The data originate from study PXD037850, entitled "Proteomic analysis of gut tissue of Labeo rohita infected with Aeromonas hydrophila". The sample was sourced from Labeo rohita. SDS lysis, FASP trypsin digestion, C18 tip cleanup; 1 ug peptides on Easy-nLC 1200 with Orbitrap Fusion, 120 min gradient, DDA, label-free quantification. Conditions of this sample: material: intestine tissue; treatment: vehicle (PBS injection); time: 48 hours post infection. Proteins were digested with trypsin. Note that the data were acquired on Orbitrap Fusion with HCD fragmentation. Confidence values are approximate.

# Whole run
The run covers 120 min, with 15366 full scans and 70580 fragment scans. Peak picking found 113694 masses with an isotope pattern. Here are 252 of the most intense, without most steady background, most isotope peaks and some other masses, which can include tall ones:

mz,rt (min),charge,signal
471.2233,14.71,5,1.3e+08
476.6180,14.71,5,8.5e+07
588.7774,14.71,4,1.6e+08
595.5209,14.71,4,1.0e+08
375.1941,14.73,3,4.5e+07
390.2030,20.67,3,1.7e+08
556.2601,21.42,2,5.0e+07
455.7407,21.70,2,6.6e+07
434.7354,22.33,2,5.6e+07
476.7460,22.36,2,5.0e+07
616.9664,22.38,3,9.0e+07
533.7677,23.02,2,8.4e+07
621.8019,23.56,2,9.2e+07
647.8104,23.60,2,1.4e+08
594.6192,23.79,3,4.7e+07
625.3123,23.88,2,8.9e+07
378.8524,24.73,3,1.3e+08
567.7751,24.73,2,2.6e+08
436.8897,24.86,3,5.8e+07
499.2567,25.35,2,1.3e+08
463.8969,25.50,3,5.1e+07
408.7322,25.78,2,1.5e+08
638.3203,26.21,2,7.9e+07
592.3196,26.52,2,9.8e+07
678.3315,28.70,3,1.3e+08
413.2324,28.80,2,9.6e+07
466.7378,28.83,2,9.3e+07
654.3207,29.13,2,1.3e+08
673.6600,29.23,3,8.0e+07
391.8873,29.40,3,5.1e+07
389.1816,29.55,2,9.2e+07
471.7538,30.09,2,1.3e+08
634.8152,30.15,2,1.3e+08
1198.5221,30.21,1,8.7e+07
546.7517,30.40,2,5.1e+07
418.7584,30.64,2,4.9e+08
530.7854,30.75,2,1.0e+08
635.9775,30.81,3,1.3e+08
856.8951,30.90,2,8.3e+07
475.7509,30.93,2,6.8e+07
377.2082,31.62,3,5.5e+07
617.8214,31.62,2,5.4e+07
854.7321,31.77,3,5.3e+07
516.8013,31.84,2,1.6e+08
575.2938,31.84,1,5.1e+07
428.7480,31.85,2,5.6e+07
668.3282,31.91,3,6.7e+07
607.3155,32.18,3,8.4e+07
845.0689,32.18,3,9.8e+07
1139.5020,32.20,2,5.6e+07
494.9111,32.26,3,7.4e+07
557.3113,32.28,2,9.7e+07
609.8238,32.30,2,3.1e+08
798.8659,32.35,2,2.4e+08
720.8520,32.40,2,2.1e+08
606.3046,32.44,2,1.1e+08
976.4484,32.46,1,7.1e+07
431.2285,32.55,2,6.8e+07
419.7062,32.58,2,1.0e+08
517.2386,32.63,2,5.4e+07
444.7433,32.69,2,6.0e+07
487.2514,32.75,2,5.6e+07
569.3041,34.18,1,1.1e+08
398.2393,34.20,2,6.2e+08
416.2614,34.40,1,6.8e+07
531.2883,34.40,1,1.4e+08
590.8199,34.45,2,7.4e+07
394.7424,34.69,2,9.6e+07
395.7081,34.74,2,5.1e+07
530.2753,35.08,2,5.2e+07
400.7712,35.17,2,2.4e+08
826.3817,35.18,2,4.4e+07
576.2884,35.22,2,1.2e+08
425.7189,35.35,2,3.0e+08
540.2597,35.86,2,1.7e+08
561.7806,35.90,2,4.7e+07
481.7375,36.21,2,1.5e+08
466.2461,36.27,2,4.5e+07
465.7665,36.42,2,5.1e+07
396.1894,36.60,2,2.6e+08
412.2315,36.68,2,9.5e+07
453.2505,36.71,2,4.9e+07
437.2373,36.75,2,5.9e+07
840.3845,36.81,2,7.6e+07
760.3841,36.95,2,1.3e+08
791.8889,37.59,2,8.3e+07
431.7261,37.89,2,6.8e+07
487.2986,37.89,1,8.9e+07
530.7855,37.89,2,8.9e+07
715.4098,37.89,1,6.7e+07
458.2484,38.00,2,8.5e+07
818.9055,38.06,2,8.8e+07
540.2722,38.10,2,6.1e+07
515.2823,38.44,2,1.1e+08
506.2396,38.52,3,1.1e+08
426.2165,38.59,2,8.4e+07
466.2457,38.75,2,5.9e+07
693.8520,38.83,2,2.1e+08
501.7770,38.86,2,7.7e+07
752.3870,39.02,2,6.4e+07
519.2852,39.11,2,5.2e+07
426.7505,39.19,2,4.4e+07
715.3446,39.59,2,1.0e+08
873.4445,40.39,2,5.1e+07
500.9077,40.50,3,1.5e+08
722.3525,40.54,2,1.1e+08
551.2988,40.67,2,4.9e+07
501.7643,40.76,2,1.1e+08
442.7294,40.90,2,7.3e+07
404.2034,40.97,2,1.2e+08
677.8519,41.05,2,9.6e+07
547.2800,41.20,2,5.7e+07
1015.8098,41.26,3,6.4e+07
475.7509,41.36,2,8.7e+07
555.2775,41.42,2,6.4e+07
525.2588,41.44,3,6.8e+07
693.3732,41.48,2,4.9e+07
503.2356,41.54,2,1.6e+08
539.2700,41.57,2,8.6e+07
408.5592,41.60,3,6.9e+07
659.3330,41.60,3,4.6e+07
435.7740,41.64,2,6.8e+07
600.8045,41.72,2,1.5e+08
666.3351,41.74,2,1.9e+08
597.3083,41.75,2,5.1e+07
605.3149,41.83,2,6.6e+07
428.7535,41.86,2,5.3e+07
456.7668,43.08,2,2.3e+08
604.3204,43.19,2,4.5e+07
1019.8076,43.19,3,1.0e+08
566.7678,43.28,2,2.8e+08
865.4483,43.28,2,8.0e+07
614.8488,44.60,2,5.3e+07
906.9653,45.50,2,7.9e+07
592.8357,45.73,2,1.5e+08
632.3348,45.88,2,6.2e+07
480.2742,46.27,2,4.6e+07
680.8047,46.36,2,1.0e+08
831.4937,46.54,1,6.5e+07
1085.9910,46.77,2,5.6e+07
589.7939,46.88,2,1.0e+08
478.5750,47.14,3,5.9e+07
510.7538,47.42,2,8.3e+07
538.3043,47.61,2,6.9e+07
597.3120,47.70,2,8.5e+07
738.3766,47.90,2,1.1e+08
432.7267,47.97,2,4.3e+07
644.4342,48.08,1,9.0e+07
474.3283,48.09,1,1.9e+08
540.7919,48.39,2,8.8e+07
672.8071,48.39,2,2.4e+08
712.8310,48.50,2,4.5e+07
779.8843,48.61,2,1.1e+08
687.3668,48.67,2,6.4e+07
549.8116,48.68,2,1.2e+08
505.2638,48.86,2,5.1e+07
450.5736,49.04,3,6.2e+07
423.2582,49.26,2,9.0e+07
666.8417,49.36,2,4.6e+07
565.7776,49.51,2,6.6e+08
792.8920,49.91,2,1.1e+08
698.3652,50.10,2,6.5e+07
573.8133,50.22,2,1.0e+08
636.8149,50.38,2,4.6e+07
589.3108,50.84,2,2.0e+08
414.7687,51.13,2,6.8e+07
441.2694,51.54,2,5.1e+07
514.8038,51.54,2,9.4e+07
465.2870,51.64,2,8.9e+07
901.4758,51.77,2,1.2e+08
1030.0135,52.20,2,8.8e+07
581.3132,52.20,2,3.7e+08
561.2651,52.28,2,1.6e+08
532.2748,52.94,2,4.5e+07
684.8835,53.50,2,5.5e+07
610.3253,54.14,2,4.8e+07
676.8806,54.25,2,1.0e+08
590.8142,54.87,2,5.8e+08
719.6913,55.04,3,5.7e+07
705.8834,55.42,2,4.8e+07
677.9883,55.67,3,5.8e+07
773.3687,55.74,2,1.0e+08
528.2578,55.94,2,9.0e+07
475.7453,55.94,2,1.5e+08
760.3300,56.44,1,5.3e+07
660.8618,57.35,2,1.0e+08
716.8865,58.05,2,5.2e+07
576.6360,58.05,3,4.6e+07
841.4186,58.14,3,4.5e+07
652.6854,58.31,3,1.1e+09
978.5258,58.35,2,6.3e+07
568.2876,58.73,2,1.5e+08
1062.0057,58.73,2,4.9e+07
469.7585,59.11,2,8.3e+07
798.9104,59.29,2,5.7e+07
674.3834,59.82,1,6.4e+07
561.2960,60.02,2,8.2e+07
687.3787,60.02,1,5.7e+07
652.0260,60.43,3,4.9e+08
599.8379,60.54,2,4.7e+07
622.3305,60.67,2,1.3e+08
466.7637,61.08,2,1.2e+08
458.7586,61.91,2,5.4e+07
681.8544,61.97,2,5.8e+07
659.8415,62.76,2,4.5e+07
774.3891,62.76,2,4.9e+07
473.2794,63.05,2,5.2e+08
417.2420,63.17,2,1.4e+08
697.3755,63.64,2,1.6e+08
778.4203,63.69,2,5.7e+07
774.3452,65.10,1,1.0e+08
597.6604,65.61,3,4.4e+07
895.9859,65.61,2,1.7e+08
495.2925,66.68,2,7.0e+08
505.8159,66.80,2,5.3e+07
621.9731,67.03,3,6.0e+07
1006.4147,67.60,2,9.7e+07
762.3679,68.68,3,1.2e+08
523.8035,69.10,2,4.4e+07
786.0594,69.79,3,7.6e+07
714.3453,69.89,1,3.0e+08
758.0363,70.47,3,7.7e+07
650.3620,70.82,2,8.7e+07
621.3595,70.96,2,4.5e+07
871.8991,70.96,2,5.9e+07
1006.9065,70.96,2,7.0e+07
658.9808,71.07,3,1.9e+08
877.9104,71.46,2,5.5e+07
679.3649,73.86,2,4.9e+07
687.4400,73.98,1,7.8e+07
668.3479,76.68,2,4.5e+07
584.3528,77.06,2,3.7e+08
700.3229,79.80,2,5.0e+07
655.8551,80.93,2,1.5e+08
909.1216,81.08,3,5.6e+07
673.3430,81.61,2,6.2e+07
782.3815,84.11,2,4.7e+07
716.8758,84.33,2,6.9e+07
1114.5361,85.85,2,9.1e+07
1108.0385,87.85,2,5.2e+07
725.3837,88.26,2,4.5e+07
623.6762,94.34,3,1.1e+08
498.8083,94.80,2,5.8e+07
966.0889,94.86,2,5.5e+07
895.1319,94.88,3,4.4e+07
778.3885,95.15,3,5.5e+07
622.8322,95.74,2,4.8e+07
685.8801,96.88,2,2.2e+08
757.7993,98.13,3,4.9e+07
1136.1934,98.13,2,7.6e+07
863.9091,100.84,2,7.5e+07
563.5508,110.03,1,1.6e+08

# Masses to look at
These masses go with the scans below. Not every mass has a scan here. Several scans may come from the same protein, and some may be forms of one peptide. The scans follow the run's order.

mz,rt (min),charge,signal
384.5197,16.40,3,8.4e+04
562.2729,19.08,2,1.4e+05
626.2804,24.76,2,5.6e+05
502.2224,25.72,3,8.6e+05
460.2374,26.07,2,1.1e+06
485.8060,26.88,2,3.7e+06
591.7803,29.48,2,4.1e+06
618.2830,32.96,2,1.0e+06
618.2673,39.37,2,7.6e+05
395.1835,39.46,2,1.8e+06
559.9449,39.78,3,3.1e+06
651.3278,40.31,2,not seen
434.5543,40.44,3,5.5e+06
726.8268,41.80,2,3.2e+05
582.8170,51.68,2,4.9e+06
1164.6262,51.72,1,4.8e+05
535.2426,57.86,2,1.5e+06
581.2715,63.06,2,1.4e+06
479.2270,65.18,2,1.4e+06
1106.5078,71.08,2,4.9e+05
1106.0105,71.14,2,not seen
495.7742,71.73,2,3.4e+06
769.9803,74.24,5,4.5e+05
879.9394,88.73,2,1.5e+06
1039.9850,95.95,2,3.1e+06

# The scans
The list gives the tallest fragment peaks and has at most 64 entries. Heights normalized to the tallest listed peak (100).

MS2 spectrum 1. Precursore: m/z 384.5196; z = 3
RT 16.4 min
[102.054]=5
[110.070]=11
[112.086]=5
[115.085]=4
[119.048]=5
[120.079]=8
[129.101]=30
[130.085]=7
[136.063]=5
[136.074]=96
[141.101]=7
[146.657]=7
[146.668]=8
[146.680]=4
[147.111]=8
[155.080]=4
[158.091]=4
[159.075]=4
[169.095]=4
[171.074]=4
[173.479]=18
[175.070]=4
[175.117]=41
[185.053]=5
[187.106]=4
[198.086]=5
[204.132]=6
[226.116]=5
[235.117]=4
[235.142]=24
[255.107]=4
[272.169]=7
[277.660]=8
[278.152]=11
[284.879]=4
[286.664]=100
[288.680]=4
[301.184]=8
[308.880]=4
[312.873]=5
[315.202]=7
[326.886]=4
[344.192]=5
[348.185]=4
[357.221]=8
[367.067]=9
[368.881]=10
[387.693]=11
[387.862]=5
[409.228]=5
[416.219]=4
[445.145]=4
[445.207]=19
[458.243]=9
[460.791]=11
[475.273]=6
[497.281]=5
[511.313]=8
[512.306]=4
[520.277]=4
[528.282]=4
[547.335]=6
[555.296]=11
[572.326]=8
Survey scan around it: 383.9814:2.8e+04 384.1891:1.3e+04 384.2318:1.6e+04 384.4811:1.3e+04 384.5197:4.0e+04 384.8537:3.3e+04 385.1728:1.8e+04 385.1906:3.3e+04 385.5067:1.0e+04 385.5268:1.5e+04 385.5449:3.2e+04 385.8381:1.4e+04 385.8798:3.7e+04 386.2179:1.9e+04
Fragment ions:
  175.117 y1
  475.273 y4
  572.326 y5
  286.664 y5^2
  387.693 y7^2
  445.207 y8^2
  158.091 y1-NH3
  458.243 y4-NH3
  555.296 y5-NH3
  277.660 y5-H2O^2
  278.152 y5-NH3^2
  235.142 a2
  112.086 R-NH3 immonium
  136.074 Y immonium
Possible peptides:
- YVDSDPSGRR (98%)
From: Macrophage-capping protein (ROHU_011763, A0A498LLC5)

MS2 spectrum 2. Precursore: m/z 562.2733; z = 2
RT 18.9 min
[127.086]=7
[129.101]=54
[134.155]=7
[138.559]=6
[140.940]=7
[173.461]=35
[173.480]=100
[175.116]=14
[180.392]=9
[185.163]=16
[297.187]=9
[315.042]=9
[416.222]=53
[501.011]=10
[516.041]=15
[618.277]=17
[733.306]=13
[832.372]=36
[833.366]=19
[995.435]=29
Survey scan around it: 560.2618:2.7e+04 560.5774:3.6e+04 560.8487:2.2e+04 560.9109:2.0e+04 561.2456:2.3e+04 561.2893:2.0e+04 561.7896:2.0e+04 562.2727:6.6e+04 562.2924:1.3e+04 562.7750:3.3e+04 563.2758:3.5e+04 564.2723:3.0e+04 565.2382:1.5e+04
Fragment ions:
  175.116 y1
  416.222 y4
  618.277 y6
  733.306 y7
  832.372 y8
  995.435 y9
Possible peptides:
- KYVDSDPSGR (99%)
From: Macrophage-capping protein (ROHU_011763, A0A498LLC5)

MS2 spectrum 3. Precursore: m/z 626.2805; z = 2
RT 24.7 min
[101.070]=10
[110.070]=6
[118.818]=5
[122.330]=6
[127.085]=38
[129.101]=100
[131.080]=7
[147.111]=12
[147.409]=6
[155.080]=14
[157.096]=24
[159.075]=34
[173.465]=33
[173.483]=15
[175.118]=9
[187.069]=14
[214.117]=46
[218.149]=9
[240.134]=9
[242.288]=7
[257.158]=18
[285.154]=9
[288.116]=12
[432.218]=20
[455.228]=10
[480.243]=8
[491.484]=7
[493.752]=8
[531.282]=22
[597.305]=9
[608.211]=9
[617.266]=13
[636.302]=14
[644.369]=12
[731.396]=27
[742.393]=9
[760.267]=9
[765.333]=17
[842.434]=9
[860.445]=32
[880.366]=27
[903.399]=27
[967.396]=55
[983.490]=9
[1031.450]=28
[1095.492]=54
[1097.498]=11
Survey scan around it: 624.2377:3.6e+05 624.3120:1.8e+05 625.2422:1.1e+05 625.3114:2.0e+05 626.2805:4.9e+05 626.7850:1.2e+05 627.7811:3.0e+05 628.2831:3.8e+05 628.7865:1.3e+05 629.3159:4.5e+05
Fragment ions:
  147.111 y1
  218.149 y2
  636.302 y6
  765.333 y7
  880.366 y8
  967.396 y9
  157.096 b2
  214.117 b3
  285.154 b4
  903.399 y9-CH4SO
  1031.450 y11-CH4SO
  129.101 a2
  257.158 a4
  617.266 prec-H2O^2
Possible peptides:
- GVGASDEEM(ox)AAAK (99%)
From: Macrophage-capping protein (ROHU_011763, A0A498LLC5)

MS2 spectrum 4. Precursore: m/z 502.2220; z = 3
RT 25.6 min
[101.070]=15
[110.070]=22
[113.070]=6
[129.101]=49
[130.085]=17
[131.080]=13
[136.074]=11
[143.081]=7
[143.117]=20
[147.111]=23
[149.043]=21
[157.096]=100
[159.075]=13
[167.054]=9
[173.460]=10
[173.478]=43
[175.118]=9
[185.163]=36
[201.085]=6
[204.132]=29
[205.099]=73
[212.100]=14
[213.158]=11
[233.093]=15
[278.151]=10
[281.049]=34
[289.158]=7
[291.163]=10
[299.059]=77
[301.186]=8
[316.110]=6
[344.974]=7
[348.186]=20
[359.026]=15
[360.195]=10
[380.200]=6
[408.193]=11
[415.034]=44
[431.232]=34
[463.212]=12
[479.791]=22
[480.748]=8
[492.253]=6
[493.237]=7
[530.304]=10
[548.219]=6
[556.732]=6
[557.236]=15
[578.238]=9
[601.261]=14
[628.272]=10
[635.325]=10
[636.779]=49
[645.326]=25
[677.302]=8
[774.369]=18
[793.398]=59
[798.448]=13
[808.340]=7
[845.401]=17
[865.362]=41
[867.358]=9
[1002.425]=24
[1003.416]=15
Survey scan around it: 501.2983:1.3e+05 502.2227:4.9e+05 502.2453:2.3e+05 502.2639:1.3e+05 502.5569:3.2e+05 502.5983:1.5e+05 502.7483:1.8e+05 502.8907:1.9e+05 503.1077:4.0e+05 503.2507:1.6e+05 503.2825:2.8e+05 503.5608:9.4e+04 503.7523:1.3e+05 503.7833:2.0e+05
Fragment ions:
  147.111 y1
  204.132 y2
  291.163 y3
  348.186 y4
  463.212 y5
  578.238 y6
  677.302 y7
  808.340 y8
  865.362 y9
  1002.425 y10
  601.261 y12^2
  636.779 y13^2
  233.093 b2
  129.101 y1-H2O
  130.085 y1-NH3
  556.732 y11-H2O^2
  557.236 y11-NH3^2
  628.272 y13-NH3^2
  205.099 a2
  408.193 AAQH internal
  101.070 Q immonium
  110.070 H immonium
Possible peptides:
- TMAAQHGMVDDGSGK (99%)
From: Macrophage-capping protein (ROHU_011763, A0A498LLC5)
Probably co-isolated: ASAEDVAAGGR (2+), giving b2 159.075, y1 175.118, y3 289.158, y4 360.195, y5 431.232, y7 645.326, y8 774.369, y9 845.401

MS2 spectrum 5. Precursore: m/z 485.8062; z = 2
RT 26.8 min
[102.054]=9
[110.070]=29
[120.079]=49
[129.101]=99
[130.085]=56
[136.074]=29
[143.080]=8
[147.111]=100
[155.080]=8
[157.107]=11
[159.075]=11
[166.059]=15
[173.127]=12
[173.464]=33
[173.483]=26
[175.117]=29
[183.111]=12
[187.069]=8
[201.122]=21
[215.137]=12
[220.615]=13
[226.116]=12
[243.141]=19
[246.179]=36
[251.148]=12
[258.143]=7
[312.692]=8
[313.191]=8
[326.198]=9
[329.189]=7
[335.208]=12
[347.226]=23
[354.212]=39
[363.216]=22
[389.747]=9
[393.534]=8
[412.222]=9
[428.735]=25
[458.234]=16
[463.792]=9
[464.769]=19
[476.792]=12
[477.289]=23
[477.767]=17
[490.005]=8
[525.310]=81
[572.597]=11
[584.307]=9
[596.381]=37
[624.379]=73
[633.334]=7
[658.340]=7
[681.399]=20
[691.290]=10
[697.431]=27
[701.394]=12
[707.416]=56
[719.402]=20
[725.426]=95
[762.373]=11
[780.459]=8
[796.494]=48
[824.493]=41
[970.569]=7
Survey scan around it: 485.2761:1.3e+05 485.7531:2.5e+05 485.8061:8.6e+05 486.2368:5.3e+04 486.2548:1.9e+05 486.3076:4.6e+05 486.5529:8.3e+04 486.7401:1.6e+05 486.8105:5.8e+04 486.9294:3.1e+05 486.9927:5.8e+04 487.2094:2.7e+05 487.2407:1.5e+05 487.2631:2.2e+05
Fragment ions:
  147.111 y1
  246.179 y2
  347.226 y3
  525.310 b5
  624.379 b6
  312.692 b6^2
  725.426 b7
  363.216 b7^2
  824.493 b8
  129.101 y1-H2O
  130.085 y1-NH3
  215.137 y4-NH3^2
  796.494 y8-H2O
  707.416 b7-H2O
  354.212 b7-H2O^2
  596.381 a6
  697.431 a7
  476.792 prec-H2O^2
  477.289 prec-NH3^2
  159.075 GT internal
  173.127 VT-CO internal
  183.111 VT-H2O internal
  201.122 VT internal
Possible peptides:
- RGTPIVTVK (95%)
From: Macrophage-capping protein (ROHU_011763, A0A498LLC5)

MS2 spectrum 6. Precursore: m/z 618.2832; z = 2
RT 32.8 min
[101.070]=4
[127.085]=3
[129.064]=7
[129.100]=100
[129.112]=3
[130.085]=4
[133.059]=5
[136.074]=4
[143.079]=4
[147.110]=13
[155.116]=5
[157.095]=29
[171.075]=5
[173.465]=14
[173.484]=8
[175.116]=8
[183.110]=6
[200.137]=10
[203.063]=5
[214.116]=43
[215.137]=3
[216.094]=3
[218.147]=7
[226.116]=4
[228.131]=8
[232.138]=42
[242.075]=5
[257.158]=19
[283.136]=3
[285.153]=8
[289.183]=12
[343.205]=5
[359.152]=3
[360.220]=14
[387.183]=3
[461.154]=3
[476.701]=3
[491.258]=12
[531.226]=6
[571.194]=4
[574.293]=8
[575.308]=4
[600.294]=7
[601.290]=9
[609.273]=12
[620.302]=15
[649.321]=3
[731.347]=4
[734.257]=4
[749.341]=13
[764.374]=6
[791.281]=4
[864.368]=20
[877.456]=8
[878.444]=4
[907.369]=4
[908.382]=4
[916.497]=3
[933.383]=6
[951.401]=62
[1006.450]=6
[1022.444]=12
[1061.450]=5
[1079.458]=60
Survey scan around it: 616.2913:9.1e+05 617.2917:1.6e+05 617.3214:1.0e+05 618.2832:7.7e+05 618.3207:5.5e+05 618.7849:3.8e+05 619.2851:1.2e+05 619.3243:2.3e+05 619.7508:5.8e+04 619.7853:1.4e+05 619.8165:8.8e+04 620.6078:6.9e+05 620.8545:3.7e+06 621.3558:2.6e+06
Compared with scan 3, this peptide measures about 15.99 Da lighter. The peaks in common include scan 3's b2, b3, b4, y1 and y2. Shifted by that mass: scan 3's y6 to 620.302, y7 to 749.341, y8 to 864.368, y9 to 951.401.
Fragment ions:
  147.110 y1
  218.147 y2
  289.183 y3
  360.220 y4
  491.258 y5
  620.302 y6
  749.341 y7
  864.368 y8
  951.401 y9
  1022.444 y10
  1079.458 y11
  157.095 b2
  214.116 b3
  285.153 b4
  130.085 y1-NH3
  200.137 y2-H2O
  933.383 y9-H2O
  1061.450 y11-H2O
  531.226 y11-H2O^2
  129.100 a2
  257.158 a4
  609.273 prec-H2O^2
  101.070 GA-CO internal
  129.064 GA internal
  143.079 AA internal
  203.063 SD internal
  216.094 GAS internal
  228.131 VGA internal
Possible peptides:
- GVGASDEEMAAAK (99%)
From: Macrophage-capping protein (ROHU_011763, A0A498LLC5)

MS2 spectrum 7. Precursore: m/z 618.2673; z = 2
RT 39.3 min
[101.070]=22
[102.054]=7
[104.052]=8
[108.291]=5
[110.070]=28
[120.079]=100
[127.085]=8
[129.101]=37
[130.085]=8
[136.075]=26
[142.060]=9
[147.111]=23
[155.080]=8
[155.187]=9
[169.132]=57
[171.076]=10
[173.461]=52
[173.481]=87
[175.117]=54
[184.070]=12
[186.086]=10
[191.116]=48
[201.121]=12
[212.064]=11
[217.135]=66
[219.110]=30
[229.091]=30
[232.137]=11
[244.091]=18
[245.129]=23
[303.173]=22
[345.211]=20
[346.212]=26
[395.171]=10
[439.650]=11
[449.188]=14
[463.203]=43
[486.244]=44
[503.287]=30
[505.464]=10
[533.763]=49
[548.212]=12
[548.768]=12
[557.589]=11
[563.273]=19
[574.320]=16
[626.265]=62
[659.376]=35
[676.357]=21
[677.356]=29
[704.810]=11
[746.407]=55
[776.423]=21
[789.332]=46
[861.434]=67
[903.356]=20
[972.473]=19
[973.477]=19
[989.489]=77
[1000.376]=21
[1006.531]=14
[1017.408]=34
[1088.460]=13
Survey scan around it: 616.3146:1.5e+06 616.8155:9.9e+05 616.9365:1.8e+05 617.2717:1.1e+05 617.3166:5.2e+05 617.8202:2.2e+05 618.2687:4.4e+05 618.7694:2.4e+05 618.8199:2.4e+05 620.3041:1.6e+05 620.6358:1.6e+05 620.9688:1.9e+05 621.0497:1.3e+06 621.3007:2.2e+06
Fragment ions:
  175.117 y1
  303.173 y2
  463.203 y3
  626.265 y4
  789.332 y5
  395.171 y5^2
  1017.408 y7
  219.110 b2
  1000.376 y7-NH3
  191.116 a2
  101.070 Q immonium
  120.079 F immonium
  136.075 Y immonium
Possible peptides:
- FANNYYC(cam)QR (99%)
From: NADH dehydrogenase [ubiquinone] 1 alpha subcomplex subunit 7 (H4Q32_006803, A0ABQ8MEC9)

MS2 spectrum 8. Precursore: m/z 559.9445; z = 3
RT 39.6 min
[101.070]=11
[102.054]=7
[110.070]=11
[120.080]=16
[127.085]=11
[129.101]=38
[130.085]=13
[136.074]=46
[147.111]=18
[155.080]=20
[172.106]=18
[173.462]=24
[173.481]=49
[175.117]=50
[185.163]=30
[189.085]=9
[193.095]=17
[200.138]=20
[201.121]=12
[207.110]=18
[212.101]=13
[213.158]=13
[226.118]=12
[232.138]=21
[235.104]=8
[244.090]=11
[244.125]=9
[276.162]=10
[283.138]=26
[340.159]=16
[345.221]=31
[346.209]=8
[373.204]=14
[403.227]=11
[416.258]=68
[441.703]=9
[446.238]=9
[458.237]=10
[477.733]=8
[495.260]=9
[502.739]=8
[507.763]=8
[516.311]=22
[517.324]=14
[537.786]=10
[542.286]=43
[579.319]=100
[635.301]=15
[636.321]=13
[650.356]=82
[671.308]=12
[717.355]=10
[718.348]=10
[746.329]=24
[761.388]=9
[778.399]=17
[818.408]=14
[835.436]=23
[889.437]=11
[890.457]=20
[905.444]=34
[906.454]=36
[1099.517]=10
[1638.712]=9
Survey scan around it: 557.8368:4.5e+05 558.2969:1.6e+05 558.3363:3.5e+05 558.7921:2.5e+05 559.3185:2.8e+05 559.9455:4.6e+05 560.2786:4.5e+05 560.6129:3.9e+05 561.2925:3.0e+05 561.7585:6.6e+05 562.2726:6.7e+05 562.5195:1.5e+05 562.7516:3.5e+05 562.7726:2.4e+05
Fragment ions:
  175.117 y1
  232.138 y2
  345.221 y3
  416.258 y4
  579.319 y5
  650.356 y6
  835.436 y8
  495.260 y10^2
  244.125 b2
  746.329 b7
  761.388 y7-NH3
  818.408 y8-NH3
  458.237 y9-NH3^2
  226.118 b2-H2O
  235.104 b4-H2O^2
  127.085 GP-CO internal
  155.080 GP internal
  212.101 GPG internal
  244.090 DQ internal
  283.138 PGQ internal
  340.159 GPGQ internal
  101.070 Q immonium
  136.074 Y immonium
Possible peptides:
- DKDQTTGPGQAYAIGR (98%)
From: Macrophage-capping protein (ROHU_011763, A0A498LLC5)

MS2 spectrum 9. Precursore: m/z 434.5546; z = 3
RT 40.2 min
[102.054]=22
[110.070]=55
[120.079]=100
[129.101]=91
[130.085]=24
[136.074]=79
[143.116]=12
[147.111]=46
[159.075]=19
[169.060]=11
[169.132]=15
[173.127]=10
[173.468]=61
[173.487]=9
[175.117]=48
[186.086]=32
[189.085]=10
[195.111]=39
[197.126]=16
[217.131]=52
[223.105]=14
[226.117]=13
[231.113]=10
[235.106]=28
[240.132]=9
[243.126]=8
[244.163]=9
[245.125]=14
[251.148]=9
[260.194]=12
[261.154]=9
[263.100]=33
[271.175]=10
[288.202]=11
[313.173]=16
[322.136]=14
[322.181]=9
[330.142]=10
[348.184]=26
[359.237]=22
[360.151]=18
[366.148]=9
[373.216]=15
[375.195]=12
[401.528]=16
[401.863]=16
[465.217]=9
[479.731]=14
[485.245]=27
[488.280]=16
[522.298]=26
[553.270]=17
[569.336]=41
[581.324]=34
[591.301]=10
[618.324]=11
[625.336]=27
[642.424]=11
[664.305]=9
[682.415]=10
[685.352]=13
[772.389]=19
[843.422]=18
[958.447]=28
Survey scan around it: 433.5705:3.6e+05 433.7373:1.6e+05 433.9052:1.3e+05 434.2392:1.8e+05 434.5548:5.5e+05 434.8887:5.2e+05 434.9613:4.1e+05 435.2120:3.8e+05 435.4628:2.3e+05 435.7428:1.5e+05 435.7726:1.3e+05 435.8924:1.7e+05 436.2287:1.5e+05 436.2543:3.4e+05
Fragment ions:
  147.111 y1
  261.154 y2
  348.184 y3
  485.245 y4
  243.126 y4^2
  685.352 y6
  772.389 y7
  843.422 y8
  958.447 y9
  479.731 y9^2
  553.270 y10^2
  401.528 y11^3
  197.126 b2
  129.101 y1-H2O
  130.085 y1-NH3
  169.132 a2
  360.151 PFD internal
  110.070 H immonium
  120.079 F immonium
  401.863 y11^3+i
Possible peptides:
- VPFDASSLHSNK (99%)
From: Macrophage-capping protein (ROHU_011763, A0A498LLC5)

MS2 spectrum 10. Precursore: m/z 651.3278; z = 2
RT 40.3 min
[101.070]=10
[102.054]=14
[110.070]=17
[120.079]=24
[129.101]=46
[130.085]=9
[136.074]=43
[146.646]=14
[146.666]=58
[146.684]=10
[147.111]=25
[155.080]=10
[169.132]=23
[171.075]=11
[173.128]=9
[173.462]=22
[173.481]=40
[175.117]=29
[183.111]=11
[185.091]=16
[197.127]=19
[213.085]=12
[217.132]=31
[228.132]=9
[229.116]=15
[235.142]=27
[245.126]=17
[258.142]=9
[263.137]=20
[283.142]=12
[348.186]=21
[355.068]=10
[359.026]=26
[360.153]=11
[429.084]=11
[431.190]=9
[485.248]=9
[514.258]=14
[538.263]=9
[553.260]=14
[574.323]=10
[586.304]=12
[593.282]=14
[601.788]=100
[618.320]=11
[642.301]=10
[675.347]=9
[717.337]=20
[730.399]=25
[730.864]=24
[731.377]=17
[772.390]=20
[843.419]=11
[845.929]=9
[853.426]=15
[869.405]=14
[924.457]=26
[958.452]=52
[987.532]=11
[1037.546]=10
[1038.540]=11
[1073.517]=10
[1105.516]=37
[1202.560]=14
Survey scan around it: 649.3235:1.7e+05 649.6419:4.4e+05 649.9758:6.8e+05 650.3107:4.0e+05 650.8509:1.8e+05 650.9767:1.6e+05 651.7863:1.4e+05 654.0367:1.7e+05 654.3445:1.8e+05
Same neutral mass as scan 9, in a different charge state and at about the same time. Recurring here: scan 9's b2, y1, y3, y4, y7, y8, y9 and y10^2.
Fragment ions:
  147.111 y1
  348.186 y3
  485.248 y4
  772.390 y7
  843.419 y8
  958.452 y9
  1105.516 y10
  553.260 y10^2
  1202.560 y11
  601.788 y11^2
  197.127 b2
  129.101 y1-H2O
  130.085 y1-NH3
  593.282 y11-NH3^2
  169.132 a2
  360.153 PFD internal
  431.190 PFDA internal
  110.070 H immonium
  120.079 F immonium
Possible peptides:
- VPFDASSLHSNK (99%)
From: Macrophage-capping protein (ROHU_011763, A0A498LLC5)

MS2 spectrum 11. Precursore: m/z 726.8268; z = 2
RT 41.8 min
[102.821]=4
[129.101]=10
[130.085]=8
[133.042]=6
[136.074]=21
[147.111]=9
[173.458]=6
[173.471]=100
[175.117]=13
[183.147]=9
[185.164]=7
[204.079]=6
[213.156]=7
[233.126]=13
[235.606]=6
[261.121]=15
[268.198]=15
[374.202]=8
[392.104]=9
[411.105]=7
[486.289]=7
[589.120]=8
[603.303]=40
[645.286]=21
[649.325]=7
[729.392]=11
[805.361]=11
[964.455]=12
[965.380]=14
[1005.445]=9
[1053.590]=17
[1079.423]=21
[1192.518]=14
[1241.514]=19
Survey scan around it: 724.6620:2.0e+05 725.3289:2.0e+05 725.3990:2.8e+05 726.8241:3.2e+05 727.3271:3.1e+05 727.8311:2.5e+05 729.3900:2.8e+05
Fragment ions:
  175.117 y1
  603.303 y5
  805.361 y7
  965.380 y8
  1079.423 y9
  1192.518 y10
  645.286 y11^2
  261.121 b2
  374.202 b3
  233.126 a2
  133.042 C(cam) immonium
  136.074 Y immonium
Possible peptides:
- YPLNC(cam)SDPTTER (99%)
From: protein-tyrosine-phosphatase (ROHU_036166, A0A498NJC5)

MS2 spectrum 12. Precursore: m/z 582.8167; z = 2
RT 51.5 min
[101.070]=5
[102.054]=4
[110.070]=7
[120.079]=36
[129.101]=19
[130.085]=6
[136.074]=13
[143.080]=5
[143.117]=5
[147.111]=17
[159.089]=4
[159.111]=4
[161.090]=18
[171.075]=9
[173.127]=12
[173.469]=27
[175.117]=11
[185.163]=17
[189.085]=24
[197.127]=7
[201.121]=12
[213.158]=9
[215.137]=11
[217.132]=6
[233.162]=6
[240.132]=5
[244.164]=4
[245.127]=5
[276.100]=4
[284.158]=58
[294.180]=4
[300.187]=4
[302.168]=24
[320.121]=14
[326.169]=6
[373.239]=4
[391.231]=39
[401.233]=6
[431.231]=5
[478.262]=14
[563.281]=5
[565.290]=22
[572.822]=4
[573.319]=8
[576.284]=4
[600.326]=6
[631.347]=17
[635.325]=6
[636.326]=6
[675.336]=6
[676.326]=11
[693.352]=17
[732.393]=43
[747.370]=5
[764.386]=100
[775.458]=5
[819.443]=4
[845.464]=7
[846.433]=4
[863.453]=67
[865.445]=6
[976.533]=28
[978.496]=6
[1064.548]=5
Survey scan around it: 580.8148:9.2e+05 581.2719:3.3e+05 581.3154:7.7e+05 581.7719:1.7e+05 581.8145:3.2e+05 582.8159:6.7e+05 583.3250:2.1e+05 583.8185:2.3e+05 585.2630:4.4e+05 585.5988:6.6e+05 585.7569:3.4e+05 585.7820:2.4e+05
Fragment ions:
  147.111 y1
  294.180 y2
  391.231 y3
  478.262 y4
  565.290 y5
  693.352 y6
  764.386 y7
  863.453 y8
  976.533 y9
  189.085 b2
  302.168 b3
  401.233 b4
  600.326 b6
  129.101 y1-H2O
  130.085 y1-NH3
  675.336 y6-H2O
  676.326 y6-NH3
  846.433 y8-NH3
  171.075 b2-H2O
  284.158 b3-H2O
  161.090 a2
  373.239 a4
  173.127 SL-CO internal
  185.163 LV-CO internal
  201.121 SL internal
  213.158 LV internal
  217.132 PF-CO internal
  245.127 PF internal
  300.187 SLV internal
  101.070 Q immonium
  120.079 F immonium
Possible peptides:
- TSLVAQSSPFK (99%)
From: Macrophage-capping protein (ROHU_011763, A0A498LLC5)

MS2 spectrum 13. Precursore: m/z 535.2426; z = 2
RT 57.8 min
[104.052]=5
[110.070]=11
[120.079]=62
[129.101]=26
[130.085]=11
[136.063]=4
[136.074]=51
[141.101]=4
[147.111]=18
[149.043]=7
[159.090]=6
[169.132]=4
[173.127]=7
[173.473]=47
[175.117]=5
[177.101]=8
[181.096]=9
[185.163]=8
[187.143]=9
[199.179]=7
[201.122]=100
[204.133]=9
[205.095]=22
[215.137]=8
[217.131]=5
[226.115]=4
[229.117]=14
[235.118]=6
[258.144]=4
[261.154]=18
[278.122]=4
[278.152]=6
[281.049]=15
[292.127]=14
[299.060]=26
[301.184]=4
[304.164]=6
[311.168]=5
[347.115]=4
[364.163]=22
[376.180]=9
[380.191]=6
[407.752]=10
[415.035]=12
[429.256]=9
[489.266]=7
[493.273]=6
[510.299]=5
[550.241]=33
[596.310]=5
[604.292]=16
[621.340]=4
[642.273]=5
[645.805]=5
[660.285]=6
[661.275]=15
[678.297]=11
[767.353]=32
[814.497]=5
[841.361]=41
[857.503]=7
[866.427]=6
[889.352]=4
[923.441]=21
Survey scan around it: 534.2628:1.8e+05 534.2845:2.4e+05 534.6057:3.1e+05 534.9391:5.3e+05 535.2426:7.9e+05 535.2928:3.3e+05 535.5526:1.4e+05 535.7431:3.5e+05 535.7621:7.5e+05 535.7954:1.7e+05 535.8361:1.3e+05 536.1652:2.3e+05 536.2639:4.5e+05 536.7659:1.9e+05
Fragment ions:
  147.111 y1
  204.133 y2
  364.163 y3
  550.241 y4
  678.297 y5
  841.361 y6
  229.117 b2
  129.101 y1-H2O
  130.085 y1-NH3
  661.275 y5-NH3
  201.122 a2
  136.074 Y immonium
  159.090 W immonium
Possible peptides:
- DIYQWC(cam)GK (99%)
From: Macrophage-capping protein (ROHU_011763, A0A498LLC5)
Probably co-isolated: FGVYDIDNK (2+), giving b2 205.095, y2 261.154, b3 304.164, y3 376.180, y4 489.266, y5 604.292, y6 767.353, y8 923.441

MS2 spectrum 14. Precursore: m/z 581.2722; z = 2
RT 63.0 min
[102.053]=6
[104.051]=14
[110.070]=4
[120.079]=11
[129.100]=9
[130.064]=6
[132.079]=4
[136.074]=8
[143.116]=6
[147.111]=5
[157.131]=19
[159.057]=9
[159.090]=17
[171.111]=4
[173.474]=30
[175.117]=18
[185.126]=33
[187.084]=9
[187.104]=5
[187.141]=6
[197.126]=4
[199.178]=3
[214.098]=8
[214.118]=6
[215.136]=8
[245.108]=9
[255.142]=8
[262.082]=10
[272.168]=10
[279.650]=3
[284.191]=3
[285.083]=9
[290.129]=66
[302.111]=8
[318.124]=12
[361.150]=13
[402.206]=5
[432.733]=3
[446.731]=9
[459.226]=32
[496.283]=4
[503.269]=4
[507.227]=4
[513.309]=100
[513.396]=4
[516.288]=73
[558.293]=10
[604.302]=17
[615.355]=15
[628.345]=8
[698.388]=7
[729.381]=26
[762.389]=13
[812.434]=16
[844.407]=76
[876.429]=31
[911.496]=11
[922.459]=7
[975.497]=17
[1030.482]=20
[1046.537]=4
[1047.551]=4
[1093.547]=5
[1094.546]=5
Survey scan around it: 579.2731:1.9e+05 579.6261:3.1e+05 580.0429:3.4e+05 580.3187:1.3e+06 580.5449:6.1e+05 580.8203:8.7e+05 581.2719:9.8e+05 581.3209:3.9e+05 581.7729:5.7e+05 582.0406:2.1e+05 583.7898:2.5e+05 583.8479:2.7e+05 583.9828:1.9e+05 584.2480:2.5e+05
Fragment ions:
  175.117 y1
  513.309 y4
  729.381 y6
  844.407 y7
  1030.482 y8
  318.124 b2
  496.283 y4-NH3
  290.129 a2
  104.051 M immonium
  159.090 W immonium
Possible peptides:
- MWDTDPLQR (99%)
From: Macrophage-capping protein (ROHU_011763, A0A498LLC5)

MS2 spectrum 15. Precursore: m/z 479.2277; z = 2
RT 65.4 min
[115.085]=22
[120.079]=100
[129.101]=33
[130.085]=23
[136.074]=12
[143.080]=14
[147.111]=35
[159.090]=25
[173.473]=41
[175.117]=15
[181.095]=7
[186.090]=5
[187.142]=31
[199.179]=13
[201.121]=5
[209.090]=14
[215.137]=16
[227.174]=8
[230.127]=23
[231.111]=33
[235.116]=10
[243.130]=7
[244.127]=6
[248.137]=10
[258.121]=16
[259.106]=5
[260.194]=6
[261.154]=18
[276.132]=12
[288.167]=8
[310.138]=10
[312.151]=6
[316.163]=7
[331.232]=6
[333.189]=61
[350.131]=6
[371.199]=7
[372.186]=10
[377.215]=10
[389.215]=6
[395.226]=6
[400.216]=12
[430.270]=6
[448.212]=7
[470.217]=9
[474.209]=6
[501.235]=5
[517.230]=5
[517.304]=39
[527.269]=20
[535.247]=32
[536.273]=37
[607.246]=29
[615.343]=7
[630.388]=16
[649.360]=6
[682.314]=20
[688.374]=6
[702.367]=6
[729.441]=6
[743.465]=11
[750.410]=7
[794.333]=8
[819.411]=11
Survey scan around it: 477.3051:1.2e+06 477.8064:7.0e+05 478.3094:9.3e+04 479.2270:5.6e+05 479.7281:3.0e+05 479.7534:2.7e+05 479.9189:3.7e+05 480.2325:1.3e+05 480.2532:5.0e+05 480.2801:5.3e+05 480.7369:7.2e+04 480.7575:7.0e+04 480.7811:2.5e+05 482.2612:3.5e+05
Fragment ions:
  147.111 y1
  333.189 y2
  448.212 y3
  535.247 y4
  682.314 y5
  276.132 b2
  129.101 y1-H2O
  130.085 y1-NH3
  316.163 y2-NH3
  258.121 b2-H2O
  259.106 b2-NH3
  607.246 b5-H2O
  248.137 a2
  470.217 prec-H2O^2
  350.131 FSD internal
  120.079 F immonium
  159.090 W immonium
Possible peptides:
- QFFSDWK (90%)
From: Macrophage-capping protein (ROHU_011763, A0A498LLC5)

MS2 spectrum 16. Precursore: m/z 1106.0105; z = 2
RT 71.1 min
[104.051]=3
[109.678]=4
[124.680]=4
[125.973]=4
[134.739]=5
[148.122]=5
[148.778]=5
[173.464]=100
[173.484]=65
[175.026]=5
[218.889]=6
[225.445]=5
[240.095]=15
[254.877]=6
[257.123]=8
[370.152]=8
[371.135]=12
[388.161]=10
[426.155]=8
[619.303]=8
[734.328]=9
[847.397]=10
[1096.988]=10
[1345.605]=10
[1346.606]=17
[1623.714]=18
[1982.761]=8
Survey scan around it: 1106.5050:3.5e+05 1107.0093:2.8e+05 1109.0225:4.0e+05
Fragment ions:
  619.303 y6
  734.328 y7
  847.397 y8
  1623.714 y14
  257.123 b2
  388.161 b3
  240.095 b2-NH3
  370.152 b3-H2O
  371.135 b3-NH3
  1096.988 prec-H2O^2
  104.051 M immonium
Possible peptides:
- QQMLSPNEC(cam)YILDNGVDSK (90%)
From: Macrophage-capping protein (ROHU_011763, A0A498LLC5)

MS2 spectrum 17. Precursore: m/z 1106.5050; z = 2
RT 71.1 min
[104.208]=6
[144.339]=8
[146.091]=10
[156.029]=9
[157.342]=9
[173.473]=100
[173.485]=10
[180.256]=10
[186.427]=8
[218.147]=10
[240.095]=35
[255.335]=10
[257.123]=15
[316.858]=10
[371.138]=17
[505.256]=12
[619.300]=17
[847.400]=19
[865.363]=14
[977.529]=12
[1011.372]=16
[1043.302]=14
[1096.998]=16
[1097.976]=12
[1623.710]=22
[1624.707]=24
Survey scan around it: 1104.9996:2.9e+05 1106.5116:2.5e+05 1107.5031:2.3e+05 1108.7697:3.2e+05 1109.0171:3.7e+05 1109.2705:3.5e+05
Fragment ions:
  505.256 y5
  619.300 y6
  847.400 y8
  1623.710 y14
  257.123 b2
  240.095 b2-NH3
  371.138 b3-NH3
  1096.998 prec-H2O^2
  1624.707 y14+i
Possible peptides:
- QQMLSPNEC(cam)YILDNGVDSK with an M+1 precursor (80%)
- QQMLSPN(deam)EC(cam)YILDNGVDSK (10%)
The extra dalton could be deamidation or an isotope peak.
From: Macrophage-capping protein (ROHU_011763, A0A498LLC5)

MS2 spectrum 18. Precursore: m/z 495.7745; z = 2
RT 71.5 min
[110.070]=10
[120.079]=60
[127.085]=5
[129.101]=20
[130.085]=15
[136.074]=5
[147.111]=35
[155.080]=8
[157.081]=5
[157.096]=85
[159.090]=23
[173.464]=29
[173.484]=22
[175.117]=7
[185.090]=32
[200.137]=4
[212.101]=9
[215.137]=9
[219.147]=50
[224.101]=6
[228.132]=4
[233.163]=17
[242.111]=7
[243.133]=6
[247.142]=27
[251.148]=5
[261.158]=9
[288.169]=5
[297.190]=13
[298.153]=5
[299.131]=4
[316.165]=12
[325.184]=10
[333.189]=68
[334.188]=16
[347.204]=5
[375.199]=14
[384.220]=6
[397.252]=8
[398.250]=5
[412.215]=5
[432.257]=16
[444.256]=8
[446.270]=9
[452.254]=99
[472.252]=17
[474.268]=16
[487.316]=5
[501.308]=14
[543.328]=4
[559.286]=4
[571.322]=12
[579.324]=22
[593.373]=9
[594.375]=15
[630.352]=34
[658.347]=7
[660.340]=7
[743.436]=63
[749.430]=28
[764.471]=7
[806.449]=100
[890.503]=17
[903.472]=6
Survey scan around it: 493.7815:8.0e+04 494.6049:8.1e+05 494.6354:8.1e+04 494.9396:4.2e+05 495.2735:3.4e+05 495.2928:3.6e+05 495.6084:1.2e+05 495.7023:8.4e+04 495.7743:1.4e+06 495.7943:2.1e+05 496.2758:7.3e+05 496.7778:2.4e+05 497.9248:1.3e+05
Fragment ions:
  147.111 y1
  333.189 y2
  432.257 y3
  579.324 y4
  749.430 y6
  806.449 y7
  452.254 y8^2
  185.090 b2
  242.111 b3
  299.131 b4
  412.215 b5
  559.286 b6
  658.347 b7
  129.101 y1-H2O
  130.085 y1-NH3
  316.165 y2-NH3
  224.101 b3-H2O
  157.096 a2
  384.220 a5
  127.085 PG-CO internal
  155.080 PG internal
  212.101 PGG internal
  228.132 GGL internal
  233.163 LF-CO internal
  261.158 LF internal
  325.184 PGGL internal
  375.199 GGLF internal
  472.252 PGGLF internal
  571.322 PGGLFV internal
  120.079 F immonium
  159.090 W immonium
Possible peptides:
- SPGGLFVWK (99%)
From: Macrophage-capping protein (ROHU_011763, A0A498LLC5)
Probably co-isolated: VFLENVIR (2+), giving y1 175.117, b2 247.142, y4 501.308, y5 630.352, y6 743.436, y7 890.503

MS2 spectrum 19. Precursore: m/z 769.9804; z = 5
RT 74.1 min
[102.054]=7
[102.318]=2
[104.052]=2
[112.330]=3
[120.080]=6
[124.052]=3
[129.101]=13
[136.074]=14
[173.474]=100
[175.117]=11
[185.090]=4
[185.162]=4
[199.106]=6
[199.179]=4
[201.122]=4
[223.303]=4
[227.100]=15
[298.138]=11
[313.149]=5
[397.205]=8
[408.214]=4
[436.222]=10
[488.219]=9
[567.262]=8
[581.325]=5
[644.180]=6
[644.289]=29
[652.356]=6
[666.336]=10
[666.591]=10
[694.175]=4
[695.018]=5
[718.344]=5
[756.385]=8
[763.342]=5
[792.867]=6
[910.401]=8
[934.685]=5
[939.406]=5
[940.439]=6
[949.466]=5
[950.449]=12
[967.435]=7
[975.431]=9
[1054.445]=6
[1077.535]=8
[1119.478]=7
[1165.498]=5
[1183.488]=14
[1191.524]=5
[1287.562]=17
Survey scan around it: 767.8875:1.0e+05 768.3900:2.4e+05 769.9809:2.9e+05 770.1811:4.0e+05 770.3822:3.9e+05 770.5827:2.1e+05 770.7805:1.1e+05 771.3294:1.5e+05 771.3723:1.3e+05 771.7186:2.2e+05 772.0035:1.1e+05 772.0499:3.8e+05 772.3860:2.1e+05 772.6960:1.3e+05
Fragment ions:
  175.117 y1
  763.342 y6
  975.431 y8
  488.219 y8^2
  1119.478 y10
  1287.562 y12
  644.289 y12^2
  792.867 y15^2
  949.466 y18^2
  718.344 y21^3
  436.222 b4
  567.262 b5
  666.336 b6
  910.401 b8
  967.435 b9
  1054.445 b10
  1183.488 b11
  940.439 y18-H2O^2
  1165.498 b11-H2O
  298.138 PEA internal
  313.149 PAGS internal
  397.205 PEAV internal
  581.325 PEAVLA internal
  102.054 E immonium
  104.052 M immonium
Possible peptides:
- ANIHMVEDGSEPEAVLAALGQKPSIPAGSPDDEKTDR with an M+1 precursor (90%)
From: Macrophage-capping protein (ROHU_011763, A0A498LLC5)

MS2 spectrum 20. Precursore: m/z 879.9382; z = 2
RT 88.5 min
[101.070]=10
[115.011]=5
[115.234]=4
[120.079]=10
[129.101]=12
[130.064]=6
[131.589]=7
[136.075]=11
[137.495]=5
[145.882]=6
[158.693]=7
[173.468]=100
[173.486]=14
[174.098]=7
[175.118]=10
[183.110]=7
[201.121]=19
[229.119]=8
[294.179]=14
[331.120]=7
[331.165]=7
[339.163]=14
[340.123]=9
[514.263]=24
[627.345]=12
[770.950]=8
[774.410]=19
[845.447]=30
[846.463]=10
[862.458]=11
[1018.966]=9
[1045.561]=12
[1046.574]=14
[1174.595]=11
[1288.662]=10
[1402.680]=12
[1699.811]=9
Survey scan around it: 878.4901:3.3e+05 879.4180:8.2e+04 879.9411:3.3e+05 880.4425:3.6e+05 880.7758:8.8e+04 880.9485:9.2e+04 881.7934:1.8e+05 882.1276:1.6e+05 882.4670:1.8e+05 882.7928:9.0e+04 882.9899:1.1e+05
Fragment ions:
  294.179 y2
  514.263 y4
  627.345 y5
  774.410 y6
  845.447 y7
  1045.561 y9
  1174.595 y10
  1288.662 y11
  1402.680 y12
  229.119 b2
  129.101 y1-H2O
  339.163 b3-H2O
  201.121 a2
  331.120 NES internal
  101.070 Q immonium
  120.079 F immonium
  136.075 Y immonium
Possible peptides:
- EVQNNESIAFLGYFK (99%)
From: Macrophage-capping protein (ROHU_011763, A0A498LLC5)

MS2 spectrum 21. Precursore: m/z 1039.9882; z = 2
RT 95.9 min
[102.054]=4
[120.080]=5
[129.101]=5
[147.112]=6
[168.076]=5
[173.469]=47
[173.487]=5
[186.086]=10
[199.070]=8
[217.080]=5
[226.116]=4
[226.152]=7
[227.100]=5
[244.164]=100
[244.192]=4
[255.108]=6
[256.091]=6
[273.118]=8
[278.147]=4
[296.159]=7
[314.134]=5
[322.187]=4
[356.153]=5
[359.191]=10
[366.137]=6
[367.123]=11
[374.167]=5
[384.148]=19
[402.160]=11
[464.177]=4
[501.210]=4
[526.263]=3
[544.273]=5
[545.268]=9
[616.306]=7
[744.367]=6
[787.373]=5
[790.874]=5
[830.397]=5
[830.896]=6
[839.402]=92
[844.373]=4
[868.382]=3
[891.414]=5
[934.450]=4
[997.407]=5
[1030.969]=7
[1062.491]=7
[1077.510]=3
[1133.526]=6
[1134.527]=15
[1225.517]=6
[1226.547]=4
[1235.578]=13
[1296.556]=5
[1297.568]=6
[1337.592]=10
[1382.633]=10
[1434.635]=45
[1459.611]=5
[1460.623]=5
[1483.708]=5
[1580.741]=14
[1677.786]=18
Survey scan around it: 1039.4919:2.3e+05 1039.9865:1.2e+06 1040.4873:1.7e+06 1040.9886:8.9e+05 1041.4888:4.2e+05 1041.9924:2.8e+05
Fragment ions:
  147.112 y1
  244.164 y2
  359.191 y3
  545.268 y4
  616.306 y5
  744.367 y6
  1077.510 y8
  1134.527 y9
  1235.578 y10
  1382.633 y11
  1580.741 y13
  790.874 y13^2
  1677.786 y14
  839.402 y14^2
  186.086 b2
  273.118 b3
  402.160 b4
  844.373 b8
  129.101 y1-H2O
  226.152 y2-H2O
  830.397 y14-H2O^2
  830.896 y14-NH3^2
  168.076 b2-H2O
  255.108 b3-H2O
  256.091 b3-NH3
  384.148 b4-H2O
  374.167 a4
  1030.969 prec-H2O^2
  199.070 SE-H2O internal
  217.080 SE internal
  227.100 EP internal
  278.147 PPT-H2O internal
  296.159 PPT internal
  314.134 SEP internal
  501.210 QAWD internal
  544.273 PPTFT internal
  102.054 E immonium
  120.080 F immonium
Possible peptides:
- QGSEPPTFTGWFQAWDPK (99%)
From: Macrophage-capping protein (ROHU_011763, A0A498LLC5)

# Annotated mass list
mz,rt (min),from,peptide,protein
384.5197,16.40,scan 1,YVDSDPSGRR,Macrophage-capping protein (A0A498LLC5)
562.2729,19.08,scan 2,KYVDSDPSGR,Macrophage-capping protein (A0A498LLC5)
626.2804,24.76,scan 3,GVGASDEEM(ox)AAAK,Macrophage-capping protein (A0A498LLC5)
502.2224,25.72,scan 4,TMAAQHGMVDDGSGK,Macrophage-capping protein (A0A498LLC5)
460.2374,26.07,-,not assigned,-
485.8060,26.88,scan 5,RGTPIVTVK,Macrophage-capping protein (A0A498LLC5)
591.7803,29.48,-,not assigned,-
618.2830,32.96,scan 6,GVGASDEEMAAAK,Macrophage-capping protein (A0A498LLC5)
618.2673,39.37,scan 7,FANNYYC(cam)QR,NADH dehydrogenase [ubiquinone] 1 alpha subcomplex subunit 7 (A0ABQ8MEC9)
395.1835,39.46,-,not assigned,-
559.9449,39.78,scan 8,DKDQTTGPGQAYAIGR,Macrophage-capping protein (A0A498LLC5)
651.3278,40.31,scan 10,VPFDASSLHSNK,Macrophage-capping protein (A0A498LLC5)
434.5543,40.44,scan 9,VPFDASSLHSNK,Macrophage-capping protein (A0A498LLC5)
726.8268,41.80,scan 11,YPLNC(cam)SDPTTER,protein-tyrosine-phosphatase (A0A498NJC5)
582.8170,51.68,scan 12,TSLVAQSSPFK,Macrophage-capping protein (A0A498LLC5)
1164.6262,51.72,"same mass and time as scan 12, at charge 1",TSLVAQSSPFK,Macrophage-capping protein (A0A498LLC5)
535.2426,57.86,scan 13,DIYQWC(cam)GK,Macrophage-capping protein (A0A498LLC5)
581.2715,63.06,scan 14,MWDTDPLQR,Macrophage-capping protein (A0A498LLC5)
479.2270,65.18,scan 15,QFFSDWK,Macrophage-capping protein (A0A498LLC5)
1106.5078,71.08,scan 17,QQMLSPNEC(cam)YILDNGVDSK with an M+1 precursor (uncertain),Macrophage-capping protein (A0A498LLC5)
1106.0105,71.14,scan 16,QQMLSPNEC(cam)YILDNGVDSK,Macrophage-capping protein (A0A498LLC5)
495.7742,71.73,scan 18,SPGGLFVWK,Macrophage-capping protein (A0A498LLC5)
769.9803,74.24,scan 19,ANIHMVEDGSEPEAVLAALGQKPSIPAGSPDDEKTDR with an M+1 precursor,Macrophage-capping protein (A0A498LLC5)
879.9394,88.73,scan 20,EVQNNESIAFLGYFK,Macrophage-capping protein (A0A498LLC5)
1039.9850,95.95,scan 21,QGSEPPTFTGWFQAWDPK,Macrophage-capping protein (A0A498LLC5)

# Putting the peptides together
- Scans 1, 2, 3, 4, 5, 6, 8, 9, 10, 12, 13, 14, 15, 16, 17, 18, 19, 20 and 21: 16 peptides of Macrophage-capping protein (ROHU_011763, A0A498LLC5). These scans cover residues 223-237, 298-305, 331-367, 387-416, 466-488, 495-521, 673-694 and 801-846 of its 854 residues.